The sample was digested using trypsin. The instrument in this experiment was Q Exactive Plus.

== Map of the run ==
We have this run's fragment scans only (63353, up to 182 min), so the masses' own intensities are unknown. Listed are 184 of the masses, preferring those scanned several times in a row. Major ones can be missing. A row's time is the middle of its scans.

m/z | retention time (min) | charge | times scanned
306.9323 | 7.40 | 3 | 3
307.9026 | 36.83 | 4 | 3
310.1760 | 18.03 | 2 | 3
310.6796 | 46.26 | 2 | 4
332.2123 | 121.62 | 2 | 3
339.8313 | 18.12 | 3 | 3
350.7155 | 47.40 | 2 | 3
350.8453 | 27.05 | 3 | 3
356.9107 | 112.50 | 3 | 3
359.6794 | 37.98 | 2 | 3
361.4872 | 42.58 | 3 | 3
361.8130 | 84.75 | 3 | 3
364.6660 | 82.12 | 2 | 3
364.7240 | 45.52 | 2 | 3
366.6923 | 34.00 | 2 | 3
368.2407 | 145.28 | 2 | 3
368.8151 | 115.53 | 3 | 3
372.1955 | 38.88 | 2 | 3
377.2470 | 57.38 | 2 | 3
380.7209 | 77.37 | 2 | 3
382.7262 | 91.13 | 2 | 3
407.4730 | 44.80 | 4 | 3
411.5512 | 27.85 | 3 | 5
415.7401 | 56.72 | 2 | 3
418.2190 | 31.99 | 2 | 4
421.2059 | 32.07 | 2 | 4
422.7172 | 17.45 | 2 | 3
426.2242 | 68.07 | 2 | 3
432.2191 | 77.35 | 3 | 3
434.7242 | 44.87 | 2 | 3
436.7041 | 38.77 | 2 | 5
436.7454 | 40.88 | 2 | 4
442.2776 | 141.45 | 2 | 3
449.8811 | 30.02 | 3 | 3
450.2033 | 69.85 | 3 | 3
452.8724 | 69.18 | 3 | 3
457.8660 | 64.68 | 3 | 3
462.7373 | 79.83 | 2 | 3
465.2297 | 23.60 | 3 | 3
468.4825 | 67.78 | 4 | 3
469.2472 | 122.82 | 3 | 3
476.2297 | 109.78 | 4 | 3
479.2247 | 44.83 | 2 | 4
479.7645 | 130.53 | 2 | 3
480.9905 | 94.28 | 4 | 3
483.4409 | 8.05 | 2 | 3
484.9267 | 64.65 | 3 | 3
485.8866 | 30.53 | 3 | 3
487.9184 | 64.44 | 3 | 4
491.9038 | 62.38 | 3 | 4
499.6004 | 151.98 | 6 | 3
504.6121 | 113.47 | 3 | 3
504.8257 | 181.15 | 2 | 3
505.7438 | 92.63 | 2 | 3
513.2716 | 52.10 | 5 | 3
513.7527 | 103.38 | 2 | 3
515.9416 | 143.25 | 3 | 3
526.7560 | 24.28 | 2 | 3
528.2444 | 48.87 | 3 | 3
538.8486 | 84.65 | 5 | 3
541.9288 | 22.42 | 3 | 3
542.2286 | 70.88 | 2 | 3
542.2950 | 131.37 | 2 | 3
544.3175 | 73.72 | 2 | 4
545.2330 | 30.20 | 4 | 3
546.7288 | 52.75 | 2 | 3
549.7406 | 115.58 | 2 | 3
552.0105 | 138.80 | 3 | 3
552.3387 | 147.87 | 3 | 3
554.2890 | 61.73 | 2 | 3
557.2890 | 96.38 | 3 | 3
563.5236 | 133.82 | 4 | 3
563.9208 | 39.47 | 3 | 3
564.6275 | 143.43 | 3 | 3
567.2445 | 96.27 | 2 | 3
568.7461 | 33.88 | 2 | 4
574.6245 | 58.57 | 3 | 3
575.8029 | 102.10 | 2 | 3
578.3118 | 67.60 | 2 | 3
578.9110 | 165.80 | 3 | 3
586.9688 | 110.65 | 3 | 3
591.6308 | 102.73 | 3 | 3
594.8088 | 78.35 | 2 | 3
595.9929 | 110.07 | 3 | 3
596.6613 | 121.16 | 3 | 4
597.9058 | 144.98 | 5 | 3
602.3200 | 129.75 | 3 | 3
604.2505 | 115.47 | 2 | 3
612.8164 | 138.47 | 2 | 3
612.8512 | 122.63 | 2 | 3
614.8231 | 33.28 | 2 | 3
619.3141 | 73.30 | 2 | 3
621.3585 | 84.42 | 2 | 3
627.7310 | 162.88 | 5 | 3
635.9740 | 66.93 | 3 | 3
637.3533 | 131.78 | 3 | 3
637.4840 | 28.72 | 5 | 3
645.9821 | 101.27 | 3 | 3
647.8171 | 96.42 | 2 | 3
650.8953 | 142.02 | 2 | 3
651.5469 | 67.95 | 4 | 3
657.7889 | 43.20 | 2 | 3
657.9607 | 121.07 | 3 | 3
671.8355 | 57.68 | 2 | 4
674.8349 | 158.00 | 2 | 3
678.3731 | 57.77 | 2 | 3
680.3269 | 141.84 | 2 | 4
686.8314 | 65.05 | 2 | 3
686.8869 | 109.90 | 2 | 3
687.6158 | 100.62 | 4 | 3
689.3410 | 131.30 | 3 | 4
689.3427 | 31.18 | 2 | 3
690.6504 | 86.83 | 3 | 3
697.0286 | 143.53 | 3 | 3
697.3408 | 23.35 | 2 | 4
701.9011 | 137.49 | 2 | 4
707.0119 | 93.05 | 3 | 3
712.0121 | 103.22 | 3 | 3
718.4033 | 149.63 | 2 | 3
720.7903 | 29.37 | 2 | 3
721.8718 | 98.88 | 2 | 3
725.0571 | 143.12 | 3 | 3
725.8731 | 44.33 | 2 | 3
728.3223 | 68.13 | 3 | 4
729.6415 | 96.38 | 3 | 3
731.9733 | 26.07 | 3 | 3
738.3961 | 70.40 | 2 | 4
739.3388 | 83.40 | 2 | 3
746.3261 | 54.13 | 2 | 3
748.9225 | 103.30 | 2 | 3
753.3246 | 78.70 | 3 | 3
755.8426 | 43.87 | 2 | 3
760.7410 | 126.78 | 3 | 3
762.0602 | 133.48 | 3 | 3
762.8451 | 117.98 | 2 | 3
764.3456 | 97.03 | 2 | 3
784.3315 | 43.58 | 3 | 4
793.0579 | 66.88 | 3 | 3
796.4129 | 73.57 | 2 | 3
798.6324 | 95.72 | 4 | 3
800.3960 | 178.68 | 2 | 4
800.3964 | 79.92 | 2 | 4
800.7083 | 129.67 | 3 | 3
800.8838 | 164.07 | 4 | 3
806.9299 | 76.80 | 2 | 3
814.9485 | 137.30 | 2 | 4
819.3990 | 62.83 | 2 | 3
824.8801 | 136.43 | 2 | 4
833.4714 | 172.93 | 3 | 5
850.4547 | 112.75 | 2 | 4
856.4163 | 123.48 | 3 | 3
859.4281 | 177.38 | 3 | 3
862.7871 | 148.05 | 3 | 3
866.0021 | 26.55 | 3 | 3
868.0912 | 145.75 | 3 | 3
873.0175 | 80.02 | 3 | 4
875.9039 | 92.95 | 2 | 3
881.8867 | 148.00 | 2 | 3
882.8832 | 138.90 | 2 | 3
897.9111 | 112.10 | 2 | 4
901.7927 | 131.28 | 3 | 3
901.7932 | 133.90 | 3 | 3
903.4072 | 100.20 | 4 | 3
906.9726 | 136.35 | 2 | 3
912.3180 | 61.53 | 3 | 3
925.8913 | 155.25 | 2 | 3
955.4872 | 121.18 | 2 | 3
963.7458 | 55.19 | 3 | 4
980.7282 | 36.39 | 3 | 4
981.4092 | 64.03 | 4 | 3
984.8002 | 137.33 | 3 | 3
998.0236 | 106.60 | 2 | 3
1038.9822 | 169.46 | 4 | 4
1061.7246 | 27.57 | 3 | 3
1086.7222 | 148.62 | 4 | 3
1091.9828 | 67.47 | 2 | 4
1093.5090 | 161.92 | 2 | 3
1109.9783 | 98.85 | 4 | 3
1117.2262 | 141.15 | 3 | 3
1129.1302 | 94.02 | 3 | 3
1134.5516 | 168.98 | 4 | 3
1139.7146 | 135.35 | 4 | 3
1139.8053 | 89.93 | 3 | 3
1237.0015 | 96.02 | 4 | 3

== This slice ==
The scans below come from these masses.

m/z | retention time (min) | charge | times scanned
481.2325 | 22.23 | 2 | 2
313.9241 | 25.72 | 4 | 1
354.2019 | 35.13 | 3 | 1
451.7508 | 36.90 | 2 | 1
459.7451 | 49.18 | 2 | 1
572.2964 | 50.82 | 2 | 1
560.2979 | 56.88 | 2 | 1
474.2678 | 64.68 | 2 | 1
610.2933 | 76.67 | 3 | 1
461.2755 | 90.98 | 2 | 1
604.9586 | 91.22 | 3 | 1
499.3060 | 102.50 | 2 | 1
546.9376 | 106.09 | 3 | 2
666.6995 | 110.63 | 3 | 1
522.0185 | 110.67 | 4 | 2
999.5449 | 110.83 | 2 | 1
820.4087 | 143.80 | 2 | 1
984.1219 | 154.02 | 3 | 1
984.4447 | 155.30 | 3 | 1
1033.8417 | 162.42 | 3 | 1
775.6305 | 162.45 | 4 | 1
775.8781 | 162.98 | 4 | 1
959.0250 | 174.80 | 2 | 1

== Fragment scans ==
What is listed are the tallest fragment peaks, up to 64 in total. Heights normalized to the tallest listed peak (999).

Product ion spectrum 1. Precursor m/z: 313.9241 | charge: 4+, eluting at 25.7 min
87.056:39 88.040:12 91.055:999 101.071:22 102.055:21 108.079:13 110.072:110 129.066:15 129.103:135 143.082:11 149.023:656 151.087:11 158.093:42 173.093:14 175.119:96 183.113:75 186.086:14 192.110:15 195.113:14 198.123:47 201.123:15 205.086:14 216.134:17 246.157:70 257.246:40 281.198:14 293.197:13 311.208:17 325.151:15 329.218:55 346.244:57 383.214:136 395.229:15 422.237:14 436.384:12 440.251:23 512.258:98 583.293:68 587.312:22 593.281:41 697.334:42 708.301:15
Assignments: 383.214 y3; 110.072 Imm-H; 512.258 y4; 175.119 y1; 246.157 y2; 583.293 y5; 329.218 b3; 198.123 b2-H2O; 697.334 y6; 158.093 y1-NH3; 87.056 Imm-N; 440.251 b4-NH3; 101.071 Imm-Q; 102.055 Imm-E; 216.134 b2; 311.208 b3-H2O; 192.110 y3 2+
Match: KSLQVNAEHAR (99%)

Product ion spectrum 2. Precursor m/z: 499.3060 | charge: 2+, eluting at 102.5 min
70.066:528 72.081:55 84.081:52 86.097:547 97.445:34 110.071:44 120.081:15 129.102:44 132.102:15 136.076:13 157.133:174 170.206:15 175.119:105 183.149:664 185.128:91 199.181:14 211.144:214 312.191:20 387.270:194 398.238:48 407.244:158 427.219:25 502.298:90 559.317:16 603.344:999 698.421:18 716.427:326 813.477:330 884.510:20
Assignments: 603.344 y5; 183.149 internal-PI-CO; 86.097 Imm-L/I; 70.066 Imm-P; 813.477 y7; 716.427 y6; 211.144 internal-PI; 387.270 y3; 157.133 a2; 407.244 y7 2+; 175.119 y1; 185.128 b2; 502.298 y4; 72.081 Imm-V; 398.238 y7-H2O 2+; 427.219 internal-PITD; 312.191 internal-PIT; 884.510 y8; 698.421 y6-H2O
Match: LAPITDLVR (99%)

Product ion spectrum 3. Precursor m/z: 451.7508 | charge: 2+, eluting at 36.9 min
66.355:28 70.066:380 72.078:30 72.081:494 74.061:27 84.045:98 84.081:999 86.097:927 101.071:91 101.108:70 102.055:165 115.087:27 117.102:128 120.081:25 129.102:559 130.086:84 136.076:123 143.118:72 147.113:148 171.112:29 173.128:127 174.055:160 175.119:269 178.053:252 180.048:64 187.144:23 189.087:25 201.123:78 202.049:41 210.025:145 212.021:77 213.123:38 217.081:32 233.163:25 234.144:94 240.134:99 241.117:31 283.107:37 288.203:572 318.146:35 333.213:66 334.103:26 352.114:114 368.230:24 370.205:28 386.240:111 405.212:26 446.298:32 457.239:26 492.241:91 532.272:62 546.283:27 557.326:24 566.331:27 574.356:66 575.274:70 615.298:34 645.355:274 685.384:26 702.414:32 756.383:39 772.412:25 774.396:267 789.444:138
Assignments: 84.081 Imm-K-NH3; 86.097 Imm-L/I; 288.203 y2; 645.355 y5; 175.119 y1; 774.396 y6; 102.055 Imm-E; 240.134 b2-H2O; 84.045 Imm-E-H2O; 101.108 a1; 532.272 y4; 756.383 y6-H2O; 615.298 b5; 241.117 b2-NH3
Match: KELEDLR (95%)

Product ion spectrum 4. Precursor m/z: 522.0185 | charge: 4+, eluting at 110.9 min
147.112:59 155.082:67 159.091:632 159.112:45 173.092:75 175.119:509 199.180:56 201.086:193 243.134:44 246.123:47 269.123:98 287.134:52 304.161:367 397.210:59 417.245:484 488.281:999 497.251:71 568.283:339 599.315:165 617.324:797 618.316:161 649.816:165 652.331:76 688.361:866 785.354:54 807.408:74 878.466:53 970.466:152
Assignments: 488.281 y4; 688.361 y6; 617.324 y5; 159.091 Imm-W; 175.119 y1; 417.245 y3; 304.161 y2; 568.283 b12 2+; 201.086 internal-AE; 649.816 b13 2+; 599.315 y5-H2O; 173.092 internal-AE-CO; 497.251 b5-NH3; 878.466 b9; 287.134 y2-NH3; 243.134 internal-LE
Match: AAWGKIGGHGAEYVAEALER (90%)

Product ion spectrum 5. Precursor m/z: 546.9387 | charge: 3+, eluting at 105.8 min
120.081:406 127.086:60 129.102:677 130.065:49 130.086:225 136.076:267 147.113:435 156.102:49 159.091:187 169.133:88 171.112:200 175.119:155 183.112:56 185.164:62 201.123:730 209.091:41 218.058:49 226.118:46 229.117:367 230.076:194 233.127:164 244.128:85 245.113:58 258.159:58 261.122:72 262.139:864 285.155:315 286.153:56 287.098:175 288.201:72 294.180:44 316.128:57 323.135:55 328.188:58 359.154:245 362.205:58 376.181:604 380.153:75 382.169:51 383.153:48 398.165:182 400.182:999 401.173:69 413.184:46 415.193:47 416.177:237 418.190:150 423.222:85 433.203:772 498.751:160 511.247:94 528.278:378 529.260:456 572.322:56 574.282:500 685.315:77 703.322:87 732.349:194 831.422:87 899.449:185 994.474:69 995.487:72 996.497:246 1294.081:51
Assignments: 201.123 a2; 129.102 y1-H2O; 574.282 y5; 147.113 y1; 528.278 internal-IVWE; 229.117 b2; 996.497 y9; 130.086 y1-NH3; 159.091 Imm-W; 899.449 y8; 498.751 y9 2+; 703.322 y6; 423.222 internal-EPPV; 685.315 y6-H2O; 362.205 y3; 328.188 b3; 413.184 internal-WEP; 294.180 internal-PPV
Match: DIVWEPPVEPDNTK (99%)

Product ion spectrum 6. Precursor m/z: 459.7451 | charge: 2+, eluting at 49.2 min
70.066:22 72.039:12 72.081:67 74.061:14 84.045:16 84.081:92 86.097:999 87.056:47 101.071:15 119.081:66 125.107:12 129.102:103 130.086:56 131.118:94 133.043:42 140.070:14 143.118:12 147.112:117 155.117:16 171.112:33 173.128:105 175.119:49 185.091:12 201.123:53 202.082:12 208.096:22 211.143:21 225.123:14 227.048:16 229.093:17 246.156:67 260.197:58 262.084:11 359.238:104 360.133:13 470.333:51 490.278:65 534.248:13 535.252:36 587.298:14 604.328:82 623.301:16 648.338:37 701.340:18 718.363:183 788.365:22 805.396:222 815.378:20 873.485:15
Assignments: 86.097 Imm-L/I; 805.396 y7; 718.363 y6; 173.128 a2; 359.238 y3; 604.328 y5; 246.156 y2; 490.278 y4; 201.123 b2; 175.119 y1; 87.056 Imm-N; 788.365 y7-NH3; 701.340 y6-NH3; 229.093 internal-NN; 587.298 y5-NH3; 360.133 internal-NNM; 202.082 internal-SN
Match: LSNNMLAR (99%)

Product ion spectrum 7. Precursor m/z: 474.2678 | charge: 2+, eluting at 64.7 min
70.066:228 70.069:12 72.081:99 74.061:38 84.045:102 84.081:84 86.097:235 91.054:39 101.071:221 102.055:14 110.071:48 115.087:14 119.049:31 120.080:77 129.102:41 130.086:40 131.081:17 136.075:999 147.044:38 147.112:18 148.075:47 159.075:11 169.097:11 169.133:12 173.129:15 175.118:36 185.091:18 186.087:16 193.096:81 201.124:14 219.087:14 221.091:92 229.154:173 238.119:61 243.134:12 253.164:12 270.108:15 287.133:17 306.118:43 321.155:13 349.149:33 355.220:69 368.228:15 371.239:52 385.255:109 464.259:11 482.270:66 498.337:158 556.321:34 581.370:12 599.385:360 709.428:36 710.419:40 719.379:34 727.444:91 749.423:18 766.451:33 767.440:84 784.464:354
Assignments: 136.075 Imm-Y; 599.385 y5; 784.464 y7; 86.097 Imm-L/I; 70.066 Imm-P; 101.071 Imm-Q; 229.154 y2; 498.337 y4; 385.255 y3; 84.045 Imm-Q-NH3; 221.091 b2; 727.444 y6; 767.440 y7-NH3; 193.096 a2; 355.220 y6-H2O 2+; 371.239 internal-TLR; 710.419 y6-NH3; 74.061 Imm-T; 709.428 y6-H2O; 719.379 b6; 349.149 b3; 766.451 y7-H2O; 287.133 internal-GQT; 186.087 internal-GQ; 368.228 y3-NH3; 321.155 a3; 581.370 y5-H2O
Match: YGQTLRPI (99%)

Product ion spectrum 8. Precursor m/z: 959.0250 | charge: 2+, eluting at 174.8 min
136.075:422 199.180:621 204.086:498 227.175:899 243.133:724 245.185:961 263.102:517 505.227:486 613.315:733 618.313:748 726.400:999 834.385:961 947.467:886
Assignments: 245.185 y2; 834.385 b7; 227.175 y2-H2O; 947.467 b8; 618.313 b5; 613.315 internal-PDSTVL; 243.133 b2; 263.102 internal-DF; 505.227 b4
Match: IEDFLSELPDSTVLLLL (90%)

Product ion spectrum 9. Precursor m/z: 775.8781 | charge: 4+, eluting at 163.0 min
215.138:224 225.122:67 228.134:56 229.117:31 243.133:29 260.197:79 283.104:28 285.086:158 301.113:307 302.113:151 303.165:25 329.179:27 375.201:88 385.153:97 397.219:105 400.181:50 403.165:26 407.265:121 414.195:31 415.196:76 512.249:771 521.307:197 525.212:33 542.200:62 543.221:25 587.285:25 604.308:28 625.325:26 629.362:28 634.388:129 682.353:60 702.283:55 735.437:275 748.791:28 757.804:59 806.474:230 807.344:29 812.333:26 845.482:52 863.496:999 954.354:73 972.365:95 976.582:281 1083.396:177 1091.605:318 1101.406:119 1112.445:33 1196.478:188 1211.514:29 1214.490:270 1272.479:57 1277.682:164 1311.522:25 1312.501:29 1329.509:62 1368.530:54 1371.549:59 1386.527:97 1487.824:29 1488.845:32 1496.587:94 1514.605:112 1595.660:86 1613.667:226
Assignments: 863.496 y8; 512.249 internal-PLWD; 1091.605 y10; 301.113 internal-N[Deamidated]GQ; 976.582 y9; 735.437 y6; 1214.490 b10; 806.474 y7; 1613.667 b14; 215.138 a2; 521.307 y4; 1196.478 b10-H2O; 1083.396 b9-H2O; 1277.682 y11; 302.113 internal-WD; 634.388 y5; 407.265 y3; 1101.406 b9; 1514.605 b13; 397.219 internal-PLW; 385.153 b3-H2O; 1386.527 b12; 972.365 b8; 1496.587 b13-H2O; 375.201 internal-LNF; 1595.660 b14-H2O; 260.197 y2; 415.196 internal-LWD; 954.354 b8-H2O; 225.122 b2-H2O; 542.200 b9-H2O 2+; 1329.509 b11; 682.353 internal-PLWDLG; 757.804 b13 2+; 228.134 internal-QV; 1368.530 b12-H2O; 845.482 y8-H2O; 400.181 internal-N[Deamidated]GQV; 414.195 internal-LN[Deamidated]GQ; 229.117 internal-LN[Deamidated]; 1487.824 y13; 243.133 b2; 807.344 b14 2+; 1312.501 b11-NH3; 748.791 b13-H2O 2+; 329.179 internal-TLN; 403.165 b3; 543.221 b5-H2O
Match: ELC[Carbamidomethyl]SAC[Carbamidomethyl]HNELN[Deamidated]GQVPLWDLGATLNFLK (98%)

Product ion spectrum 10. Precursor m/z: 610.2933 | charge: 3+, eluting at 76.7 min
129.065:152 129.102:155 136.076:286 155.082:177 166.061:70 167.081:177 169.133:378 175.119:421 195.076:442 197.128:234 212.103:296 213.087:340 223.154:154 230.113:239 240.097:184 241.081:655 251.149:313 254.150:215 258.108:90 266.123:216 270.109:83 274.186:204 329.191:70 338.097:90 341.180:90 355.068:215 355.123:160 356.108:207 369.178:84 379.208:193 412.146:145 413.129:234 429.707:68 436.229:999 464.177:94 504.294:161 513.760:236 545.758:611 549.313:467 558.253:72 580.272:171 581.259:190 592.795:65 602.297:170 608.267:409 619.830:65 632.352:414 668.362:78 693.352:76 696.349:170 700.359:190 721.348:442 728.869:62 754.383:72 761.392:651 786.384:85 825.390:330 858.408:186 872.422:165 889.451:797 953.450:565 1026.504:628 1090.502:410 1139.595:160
Assignments: 436.229 y4; 889.451 y8-CH4SO; 241.081 b2-NH3; 761.392 y7-CH4SO; 1026.504 y9-CH4SO; 545.758 y9 2+; 953.450 y8; 549.313 y5; 721.348 b7-H2O; 175.119 y1; 632.352 y6-CH4SO; 1090.502 y9; 608.267 b6-H2O; 169.133 internal-PV-CO; 825.390 y7; 251.149 internal-IH; 230.113 a2; 513.760 y9-CH4SO 2+; 413.129 b4-NH3; 197.128 internal-PV; 266.123 internal-HQ; 254.150 internal-GPV; 356.108 b3-NH3; 379.208 y3; 700.359 y12 2+; 858.408 b8-H2O; 240.097 b2-H2O; 155.082 internal-GP; 696.349 y6; 602.297 y10 2+; 355.123 b3-H2O; 1139.595 y10-CH4SO; 223.154 internal-IH-CO; 412.146 b4-H2O; 258.108 b2; 786.384 y14 2+; 369.178 internal-DGPV; 270.109 internal-DGP; 668.362 y12-CH4SO 2+; 754.383 y14-CH4SO 2+; 558.253 b10-H2O 2+; 429.707 b8-H2O 2+; 728.869 y13 2+
Match: QEDGPVIHQEM[Oxidation]IGGFR (99%)

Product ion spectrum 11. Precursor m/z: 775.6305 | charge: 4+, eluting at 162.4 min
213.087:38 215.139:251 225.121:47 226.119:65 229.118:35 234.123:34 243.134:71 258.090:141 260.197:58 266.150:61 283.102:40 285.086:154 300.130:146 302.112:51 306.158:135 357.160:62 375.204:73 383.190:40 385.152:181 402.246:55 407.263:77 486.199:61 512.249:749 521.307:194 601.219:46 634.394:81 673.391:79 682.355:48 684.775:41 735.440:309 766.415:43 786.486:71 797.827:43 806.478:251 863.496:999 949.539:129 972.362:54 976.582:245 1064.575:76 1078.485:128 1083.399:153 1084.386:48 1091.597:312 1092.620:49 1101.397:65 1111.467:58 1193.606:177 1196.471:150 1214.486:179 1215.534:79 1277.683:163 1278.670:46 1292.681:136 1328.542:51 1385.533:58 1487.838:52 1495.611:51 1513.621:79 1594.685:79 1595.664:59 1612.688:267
Relative to scan 9, this peptide measures about 0.99 Da lighter. The peaks in common include scan 9's y5, y6, y7, y8, y9, y10, y11 and y13. Moved by the same mass: scan 9's b11 to 1328.542, b12 to 1385.533, b13 to 1513.621, b14 to 1612.688.
Assignments: 863.496 y8; 512.249 internal-PLWD; 1091.597 y10; 735.440 y6; 1612.688 b14; 215.139 a2; 806.478 y7; 976.582 y9; 521.307 y4; 385.152 b3-H2O; 1214.486 b10; 1277.683 y11; 1083.399 b9-H2O; 1196.471 b10-H2O; 300.130 internal-NGQ; 634.394 y5; 1513.621 b13; 1594.685 b14-H2O; 407.263 y3; 1064.575 y19 2+; 375.204 internal-LNF; 243.134 b2; 1101.397 b9; 1595.664 b14-NH3; 260.197 y2; 1385.533 b12; 972.362 b8; 1487.838 y13; 302.112 internal-WD; 1495.611 b13-H2O; 1328.542 b11; 1084.386 b9-NH3; 682.355 internal-PLWDLG; 225.121 b2-H2O; 797.827 b14-H2O 2+; 684.775 b12-NH3 2+; 229.118 internal-DL
Match: ELC[Carbamidomethyl]SAC[Carbamidomethyl]HNELNGQVPLWDLGATLNFLK (99%)

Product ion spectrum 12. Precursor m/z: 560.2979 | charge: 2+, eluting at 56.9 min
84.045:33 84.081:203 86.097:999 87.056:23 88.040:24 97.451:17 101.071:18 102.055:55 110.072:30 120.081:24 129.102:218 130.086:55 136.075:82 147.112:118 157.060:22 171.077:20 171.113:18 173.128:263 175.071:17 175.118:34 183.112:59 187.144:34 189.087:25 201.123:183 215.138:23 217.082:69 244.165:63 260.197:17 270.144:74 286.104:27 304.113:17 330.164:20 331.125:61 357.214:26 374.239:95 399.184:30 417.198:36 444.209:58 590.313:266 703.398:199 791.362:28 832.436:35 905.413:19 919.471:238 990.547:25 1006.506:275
Assignments: 86.097 Imm-L/I; 1006.506 y9; 590.313 y5; 173.128 a2; 919.471 y8; 129.102 y1-H2O; 84.081 Imm-K-NH3; 703.398 y6; 201.123 b2; 147.112 y1; 374.239 y3; 270.144 b3-H2O; 217.082 internal-SE; 331.125 internal-SEN; 183.112 b2-H2O; 444.209 internal-ISEN; 130.086 y1-NH3; 102.055 Imm-E; 417.198 b4; 832.436 y7; 84.045 Imm-E-H2O; 399.184 b4-H2O; 286.104 internal-SSE-H2O; 357.214 y3-NH3; 189.087 internal-SE-CO; 87.056 Imm-N; 157.060 internal-SS-H2O; 330.164 internal-SEI; 260.197 y2; 304.113 internal-SSE; 175.071 internal-SS
Match: ISSEISENIK (99%)

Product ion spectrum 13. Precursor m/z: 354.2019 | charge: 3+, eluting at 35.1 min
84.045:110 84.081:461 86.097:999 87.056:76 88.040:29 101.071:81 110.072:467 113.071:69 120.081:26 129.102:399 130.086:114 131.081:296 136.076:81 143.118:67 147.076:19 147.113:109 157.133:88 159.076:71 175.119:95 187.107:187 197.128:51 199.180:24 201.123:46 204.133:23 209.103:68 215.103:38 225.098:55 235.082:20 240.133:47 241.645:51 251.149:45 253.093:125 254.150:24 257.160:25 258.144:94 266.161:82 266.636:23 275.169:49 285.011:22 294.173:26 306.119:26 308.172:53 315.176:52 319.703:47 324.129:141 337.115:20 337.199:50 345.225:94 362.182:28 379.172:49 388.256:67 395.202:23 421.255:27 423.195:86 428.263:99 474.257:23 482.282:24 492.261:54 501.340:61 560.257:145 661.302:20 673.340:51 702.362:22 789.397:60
Assignments: 86.097 Imm-L/I; 110.072 Imm-H; 84.081 Imm-K-NH3; 129.102 y1-H2O; 560.257 b5; 324.129 b3; 253.093 b2; 130.086 y1-NH3; 84.045 Imm-Q-NH3; 147.113 y1; 258.144 y2-NH3; 423.195 b4; 101.071 Imm-Q; 209.103 internal-HA; 388.256 y3; 501.340 y4; 225.098 a2; 308.172 internal-HAV; 673.340 b6; 275.169 y2; 319.703 y5 2+; 251.149 internal-HL; 88.040 a1; 421.255 internal-AVHL; 306.119 b3-H2O; 257.160 y2-H2O; 395.202 a4; 235.082 b2-H2O
Match: DHAVHLIQK (99%)

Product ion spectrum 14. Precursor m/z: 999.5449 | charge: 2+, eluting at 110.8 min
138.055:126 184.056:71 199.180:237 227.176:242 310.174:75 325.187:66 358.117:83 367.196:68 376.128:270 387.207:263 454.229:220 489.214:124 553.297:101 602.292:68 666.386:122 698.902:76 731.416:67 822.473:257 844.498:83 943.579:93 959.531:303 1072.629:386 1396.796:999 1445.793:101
Assignments: 1396.796 y13; 959.531 y9; 376.128 internal-C[Carbamidomethyl]SQ; 387.207 b3; 822.473 y8; 227.176 b2; 199.180 a2; 454.229 y4; 489.214 internal-IC[Carbamidomethyl]SQ; 666.386 y6; 1445.793 b13; 553.297 y5; 358.117 internal-C[Carbamidomethyl]SQ-H2O; 698.902 y13 2+; 310.174 y2; 367.196 y3; 602.292 b5; 325.187 internal-PNI
Match: IIC[Carbamidomethyl]SQPNILHGVIVSGYK (99%)

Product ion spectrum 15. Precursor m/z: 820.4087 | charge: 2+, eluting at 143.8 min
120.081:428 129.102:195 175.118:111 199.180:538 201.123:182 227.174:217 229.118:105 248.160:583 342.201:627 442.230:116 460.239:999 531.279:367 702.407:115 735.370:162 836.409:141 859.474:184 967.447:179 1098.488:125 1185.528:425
Assignments: 460.239 y4; 342.201 b3; 248.160 y2; 199.180 a2; 120.081 Imm-F; 1185.528 y11; 531.279 y5; 227.174 b2; 129.102 y1-H2O; 201.123 internal-IS; 967.447 y9; 735.370 y7; 836.409 y8; 1098.488 y10; 442.230 y4-H2O; 229.118 internal-LD
Match: ILDISMMTGFAPDTK (99%)

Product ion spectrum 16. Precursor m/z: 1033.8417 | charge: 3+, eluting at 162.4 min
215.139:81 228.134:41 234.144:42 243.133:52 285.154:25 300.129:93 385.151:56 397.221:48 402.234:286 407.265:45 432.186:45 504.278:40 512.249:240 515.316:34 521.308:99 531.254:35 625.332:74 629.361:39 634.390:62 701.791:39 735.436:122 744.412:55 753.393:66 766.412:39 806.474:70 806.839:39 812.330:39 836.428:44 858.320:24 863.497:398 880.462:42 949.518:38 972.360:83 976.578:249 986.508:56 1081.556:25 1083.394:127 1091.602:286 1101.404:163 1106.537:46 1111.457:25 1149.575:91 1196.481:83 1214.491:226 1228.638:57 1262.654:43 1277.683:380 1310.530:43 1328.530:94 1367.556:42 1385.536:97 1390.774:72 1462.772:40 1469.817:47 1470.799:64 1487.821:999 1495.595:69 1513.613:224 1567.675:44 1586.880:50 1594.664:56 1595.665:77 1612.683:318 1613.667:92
Same neutral mass as scan 11, at another charge and at about the same time. Shared peaks include that scan's y5, y6, y7, y8, y9, y10, y11 and y13.
Assignments: 1487.821 y13; 863.497 y8; 1277.683 y11; 1612.683 b14; 1091.602 y10; 976.578 y9; 512.249 internal-PLWD; 1214.491 b10; 1513.613 b13; 1101.404 b9; 1083.394 b9-H2O; 735.436 y6; 521.308 y4; 1385.536 b12; 1328.530 b11; 300.129 internal-NGQ; 972.360 b8; 1196.481 b10-H2O; 215.139 a2; 1595.665 b14-NH3; 625.332 internal-PLWDL; 1390.774 y12; 806.474 y7; 1495.595 b13-H2O; 1470.799 y13-NH3; 634.390 y5; 385.151 b3-H2O; 1594.664 b14-H2O; 744.412 y13 2+; 243.133 b2; 1586.880 y14; 397.221 internal-PLW; 1469.817 y13-H2O; 432.186 internal-LC[Carbamidomethyl]SA; 407.265 y3; 1310.530 b11-H2O; 1367.556 b12-H2O; 228.134 internal-LN; 504.278 y4-NH3; 806.839 b14 2+; 285.154 internal-LNG; 858.320 b7
Match: ELC[Carbamidomethyl]SAC[Carbamidomethyl]HNELNGQVPLWDLGATLNFLK (99%)

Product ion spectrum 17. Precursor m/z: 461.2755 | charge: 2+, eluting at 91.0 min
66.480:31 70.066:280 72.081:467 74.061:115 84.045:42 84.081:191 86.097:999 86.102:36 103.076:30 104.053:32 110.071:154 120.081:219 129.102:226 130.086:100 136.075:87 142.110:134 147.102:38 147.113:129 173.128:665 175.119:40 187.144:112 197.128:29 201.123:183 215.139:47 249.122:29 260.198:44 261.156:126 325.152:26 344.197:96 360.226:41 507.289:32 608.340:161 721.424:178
Assignments: 86.097 Imm-L/I; 173.128 a2; 72.081 Imm-V; 129.102 y1-H2O; 120.081 Imm-F; 84.081 Imm-K-NH3; 201.123 b2; 721.424 y6; 608.340 y5; 147.113 y1; 261.156 y2; 74.061 Imm-T; 187.144 internal-IT-CO; 130.086 y1-NH3; 215.139 internal-IT; 360.226 y3; 507.289 y4; 249.122 internal-TF; 197.128 internal-IT-H2O
Match: SLITFVNK (95%)

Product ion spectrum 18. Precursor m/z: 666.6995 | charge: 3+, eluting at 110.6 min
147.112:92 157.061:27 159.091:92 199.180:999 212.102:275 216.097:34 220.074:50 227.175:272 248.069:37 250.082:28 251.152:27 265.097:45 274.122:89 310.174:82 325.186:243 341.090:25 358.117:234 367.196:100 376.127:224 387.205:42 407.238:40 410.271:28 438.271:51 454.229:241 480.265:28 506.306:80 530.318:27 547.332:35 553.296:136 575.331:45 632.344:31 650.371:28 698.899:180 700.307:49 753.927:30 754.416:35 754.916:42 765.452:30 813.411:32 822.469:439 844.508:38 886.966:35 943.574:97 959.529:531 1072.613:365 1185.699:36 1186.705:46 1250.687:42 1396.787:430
Same neutral mass as scan 14, at another charge and at about the same time. Shared peaks include that scan's y2, y3, y4, y5, y8, y9, y13 and y13 2+.
Assignments: 199.180 a2; 959.529 y9; 822.469 y8; 1396.787 y13; 1072.613 y10; 212.102 internal-PN; 227.175 b2; 325.186 internal-PNI; 454.229 y4; 358.117 internal-C[Carbamidomethyl]SQ-H2O; 376.127 internal-C[Carbamidomethyl]SQ; 698.899 y13 2+; 553.296 y5; 367.196 y3; 147.112 y1; 274.122 internal-IC[Carbamidomethyl]; 310.174 y2; 438.271 internal-PNIL; 220.074 internal-C[Carbamidomethyl]S-CO; 1186.705 y11 iso1; 575.331 internal-PNILH; 387.205 b3; 754.916 y14-NH3 2+ iso1; 407.238 internal-LHGV; 248.069 internal-C[Carbamidomethyl]S; 1185.699 y11; 754.416 y14-NH3 2+; 216.097 internal-SQ; 765.452 y7; 753.927 y14-H2O 2+; 480.265 y9 2+; 650.371 y12 2+; 251.152 internal-LH
Match: IIC[Carbamidomethyl]SQPNILHGVIVSGYK (99%)

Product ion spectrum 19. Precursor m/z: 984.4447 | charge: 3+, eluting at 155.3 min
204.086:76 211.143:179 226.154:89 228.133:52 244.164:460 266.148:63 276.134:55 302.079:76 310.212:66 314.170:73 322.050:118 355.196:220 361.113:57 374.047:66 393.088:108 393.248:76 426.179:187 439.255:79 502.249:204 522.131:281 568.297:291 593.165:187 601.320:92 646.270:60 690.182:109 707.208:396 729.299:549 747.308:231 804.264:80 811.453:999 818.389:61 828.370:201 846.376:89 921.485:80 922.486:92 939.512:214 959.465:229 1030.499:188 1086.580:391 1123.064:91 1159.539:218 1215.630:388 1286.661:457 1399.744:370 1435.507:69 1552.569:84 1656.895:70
Assignments: no ion series assigned
Match: unassigned

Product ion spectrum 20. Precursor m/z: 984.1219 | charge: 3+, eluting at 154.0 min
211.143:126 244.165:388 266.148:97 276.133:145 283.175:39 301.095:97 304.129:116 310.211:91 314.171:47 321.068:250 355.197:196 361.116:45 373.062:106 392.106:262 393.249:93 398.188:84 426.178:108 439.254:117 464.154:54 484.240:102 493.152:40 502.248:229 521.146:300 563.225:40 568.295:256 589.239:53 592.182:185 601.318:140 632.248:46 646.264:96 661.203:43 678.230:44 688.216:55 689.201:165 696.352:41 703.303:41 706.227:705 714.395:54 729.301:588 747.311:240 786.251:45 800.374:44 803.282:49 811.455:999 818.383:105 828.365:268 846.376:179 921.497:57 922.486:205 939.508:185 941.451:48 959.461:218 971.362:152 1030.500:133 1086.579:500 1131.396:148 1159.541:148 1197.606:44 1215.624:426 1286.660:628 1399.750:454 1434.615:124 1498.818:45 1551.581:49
Assignments: 811.455 y7; 706.227 b6; 1286.660 y11; 1086.579 y9; 1399.750 y12; 1215.624 y10; 244.165 y2; 521.146 b4; 392.106 b3; 568.295 internal-PLVEE; 321.068 b2; 502.248 y4; 922.486 y8-NH3; 355.197 y3-H2O; 592.182 b5; 939.508 y8; 689.201 b6-NH3; 971.362 b9; 1131.396 b10; 276.133 internal-FQ; 601.318 y5; 211.143 internal-PL; 439.254 internal-PLVE; 426.178 internal-PPAC[Carbamidomethyl]; 484.240 y4-H2O; 266.148 internal-PPA; 646.264 internal-PPAC[Carbamidomethyl]YG; 310.211 internal-PLV; 921.497 y8-H2O; 688.216 b6-H2O; 714.395 y6; 589.239 internal-PPAC[Carbamidomethyl]Y; 1551.581 b14; 803.282 b7; 314.171 internal-LAE; 786.251 b7-NH3; 1498.818 y13; 361.116 internal-C[Carbamidomethyl]AE; 678.230 a6; 1197.606 y10-H2O; 493.152 a4
Match: C[Carbamidomethyl]C[Carbamidomethyl]AEANPPAC[Carbamidomethyl]YGTVLAEFQPLVEEPK (99%)

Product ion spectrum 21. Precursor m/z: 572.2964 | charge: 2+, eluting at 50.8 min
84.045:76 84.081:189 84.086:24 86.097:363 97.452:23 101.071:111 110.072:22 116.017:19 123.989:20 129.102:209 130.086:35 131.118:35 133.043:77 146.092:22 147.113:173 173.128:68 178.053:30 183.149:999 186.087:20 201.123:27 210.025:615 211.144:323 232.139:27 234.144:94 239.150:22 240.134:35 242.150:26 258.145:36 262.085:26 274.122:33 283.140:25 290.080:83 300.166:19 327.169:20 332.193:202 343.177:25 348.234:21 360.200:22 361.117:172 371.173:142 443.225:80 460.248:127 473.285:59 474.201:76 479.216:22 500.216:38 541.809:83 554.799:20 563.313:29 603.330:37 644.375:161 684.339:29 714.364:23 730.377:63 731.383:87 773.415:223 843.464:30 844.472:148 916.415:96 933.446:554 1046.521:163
Assignments: 183.149 a2; 933.446 y8; 86.097 Imm-L/I; 211.144 b2; 773.415 y7; 129.102 y1-H2O; 332.193 y3; 84.081 Imm-K-NH3; 147.113 y1; 361.117 internal-C[Carbamidomethyl]EA; 1046.521 y9; 644.375 y6; 371.173 b3; 460.248 y4; 101.071 Imm-Q; 916.415 y8-NH3; 290.080 internal-C[Carbamidomethyl]E; 443.225 y4-NH3; 133.043 Imm-C(cam); 474.201 internal-LC[Carbamidomethyl]EA; 84.045 Imm-E-H2O; 500.216 b4; 258.145 y2-NH3; 130.086 y1-NH3; 274.122 internal-LC[Carbamidomethyl]; 684.339 b6; 242.150 internal-LQ; 262.085 internal-C[Carbamidomethyl]E-CO; 343.177 a3; 186.087 internal-QG
Match: PLC[Carbamidomethyl]EALQGQK (99%)

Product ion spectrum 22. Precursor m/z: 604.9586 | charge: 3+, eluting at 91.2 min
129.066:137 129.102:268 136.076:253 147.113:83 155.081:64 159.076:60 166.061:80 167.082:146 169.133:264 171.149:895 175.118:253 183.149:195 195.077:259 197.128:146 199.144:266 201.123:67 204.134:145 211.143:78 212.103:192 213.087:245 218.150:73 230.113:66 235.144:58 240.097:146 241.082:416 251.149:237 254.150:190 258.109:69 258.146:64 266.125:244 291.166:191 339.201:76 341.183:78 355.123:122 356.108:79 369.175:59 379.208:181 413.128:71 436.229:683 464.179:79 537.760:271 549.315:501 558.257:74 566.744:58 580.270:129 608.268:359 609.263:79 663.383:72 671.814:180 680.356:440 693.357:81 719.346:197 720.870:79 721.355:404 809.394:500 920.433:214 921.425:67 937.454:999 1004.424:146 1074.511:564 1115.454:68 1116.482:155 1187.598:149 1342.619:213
Relative to scan 10, this peptide measures about 16.00 Da lighter. Shared peaks include scan 10's b2, y1, y3, y4 and y5. Moved by the same mass, divided by the ion's charge: that scan's y6 to 680.356, y7 to 809.394, y8 to 937.454, y9 to 1074.511, y9 2+ to 537.760.
Assignments: 937.454 y8; 436.229 y4; 1074.511 y9; 549.315 y5; 809.394 y7; 680.356 y6; 241.082 b2-NH3; 721.355 b7-H2O; 608.268 b6-H2O; 537.760 y9 2+; 169.133 internal-PV-CO; 175.118 y1; 266.125 internal-HQ; 251.149 internal-IH; 920.433 y8-NH3; 254.150 internal-GPV; 379.208 y3; 1116.482 b10-NH3; 1187.598 y10; 240.097 b2-H2O; 197.128 internal-PV; 355.123 b3-H2O; 720.870 y13 2+; 356.108 b3-NH3; 558.257 b10-H2O 2+; 413.128 b4-NH3; 258.109 b2; 230.113 a2; 155.081 internal-GP; 369.175 internal-DGPV
Match: QEDGPVIHQEMIGGFR (99%)

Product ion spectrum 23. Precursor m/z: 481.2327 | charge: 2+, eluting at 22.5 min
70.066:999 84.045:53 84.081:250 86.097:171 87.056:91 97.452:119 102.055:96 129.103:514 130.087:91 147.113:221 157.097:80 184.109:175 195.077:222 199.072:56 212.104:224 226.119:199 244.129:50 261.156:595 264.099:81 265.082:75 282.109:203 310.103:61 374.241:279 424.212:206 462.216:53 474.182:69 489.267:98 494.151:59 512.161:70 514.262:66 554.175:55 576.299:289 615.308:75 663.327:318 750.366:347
Assignments: 70.066 Imm-P; 261.156 y2; 129.103 y1-H2O; 750.366 y7; 663.327 y6; 576.299 y5; 374.241 y3; 84.081 Imm-K-NH3; 212.104 b2; 195.077 b2-NH3; 147.113 y1; 424.212 y8 2+; 282.109 b3-NH3; 184.109 a2; 86.097 Imm-L/I; 489.267 y4; 130.087 y1-NH3; 87.056 a1; 474.182 internal-PSSSD; 244.129 y2-NH3
Match: NPSSSDINK (99%)

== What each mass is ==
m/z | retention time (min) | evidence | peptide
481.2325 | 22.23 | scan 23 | NPSSSDINK
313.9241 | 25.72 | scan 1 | KSLQVNAEHAR
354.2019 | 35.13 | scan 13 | DHAVHLIQK
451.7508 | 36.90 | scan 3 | KELEDLR
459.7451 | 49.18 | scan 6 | LSNNMLAR
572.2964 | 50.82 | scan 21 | PLC[Carbamidomethyl]EALQGQK
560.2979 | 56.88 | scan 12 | ISSEISENIK
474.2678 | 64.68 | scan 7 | YGQTLRPI
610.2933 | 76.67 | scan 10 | QEDGPVIHQEM[Oxidation]IGGFR
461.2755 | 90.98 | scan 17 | SLITFVNK
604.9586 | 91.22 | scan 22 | QEDGPVIHQEMIGGFR
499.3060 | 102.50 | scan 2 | LAPITDLVR
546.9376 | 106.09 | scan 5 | DIVWEPPVEPDNTK
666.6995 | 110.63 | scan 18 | IIC[Carbamidomethyl]SQPNILHGVIVSGYK
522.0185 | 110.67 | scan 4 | AAWGKIGGHGAEYVAEALER
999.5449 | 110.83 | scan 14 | IIC[Carbamidomethyl]SQPNILHGVIVSGYK
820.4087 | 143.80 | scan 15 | ILDISMMTGFAPDTK
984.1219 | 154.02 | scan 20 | C[Carbamidomethyl]C[Carbamidomethyl]AEANPPAC[Carbamidomethyl]YGTVLAEFQPLVEEPK
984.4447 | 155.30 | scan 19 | not assigned
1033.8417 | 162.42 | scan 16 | ELC[Carbamidomethyl]SAC[Carbamidomethyl]HNELNGQVPLWDLGATLNFLK
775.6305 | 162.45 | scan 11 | ELC[Carbamidomethyl]SAC[Carbamidomethyl]HNELNGQVPLWDLGATLNFLK
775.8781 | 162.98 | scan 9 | ELC[Carbamidomethyl]SAC[Carbamidomethyl]HNELN[Deamidated]GQVPLWDLGATLNFLK
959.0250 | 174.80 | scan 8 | IEDFLSELPDSTVLLLL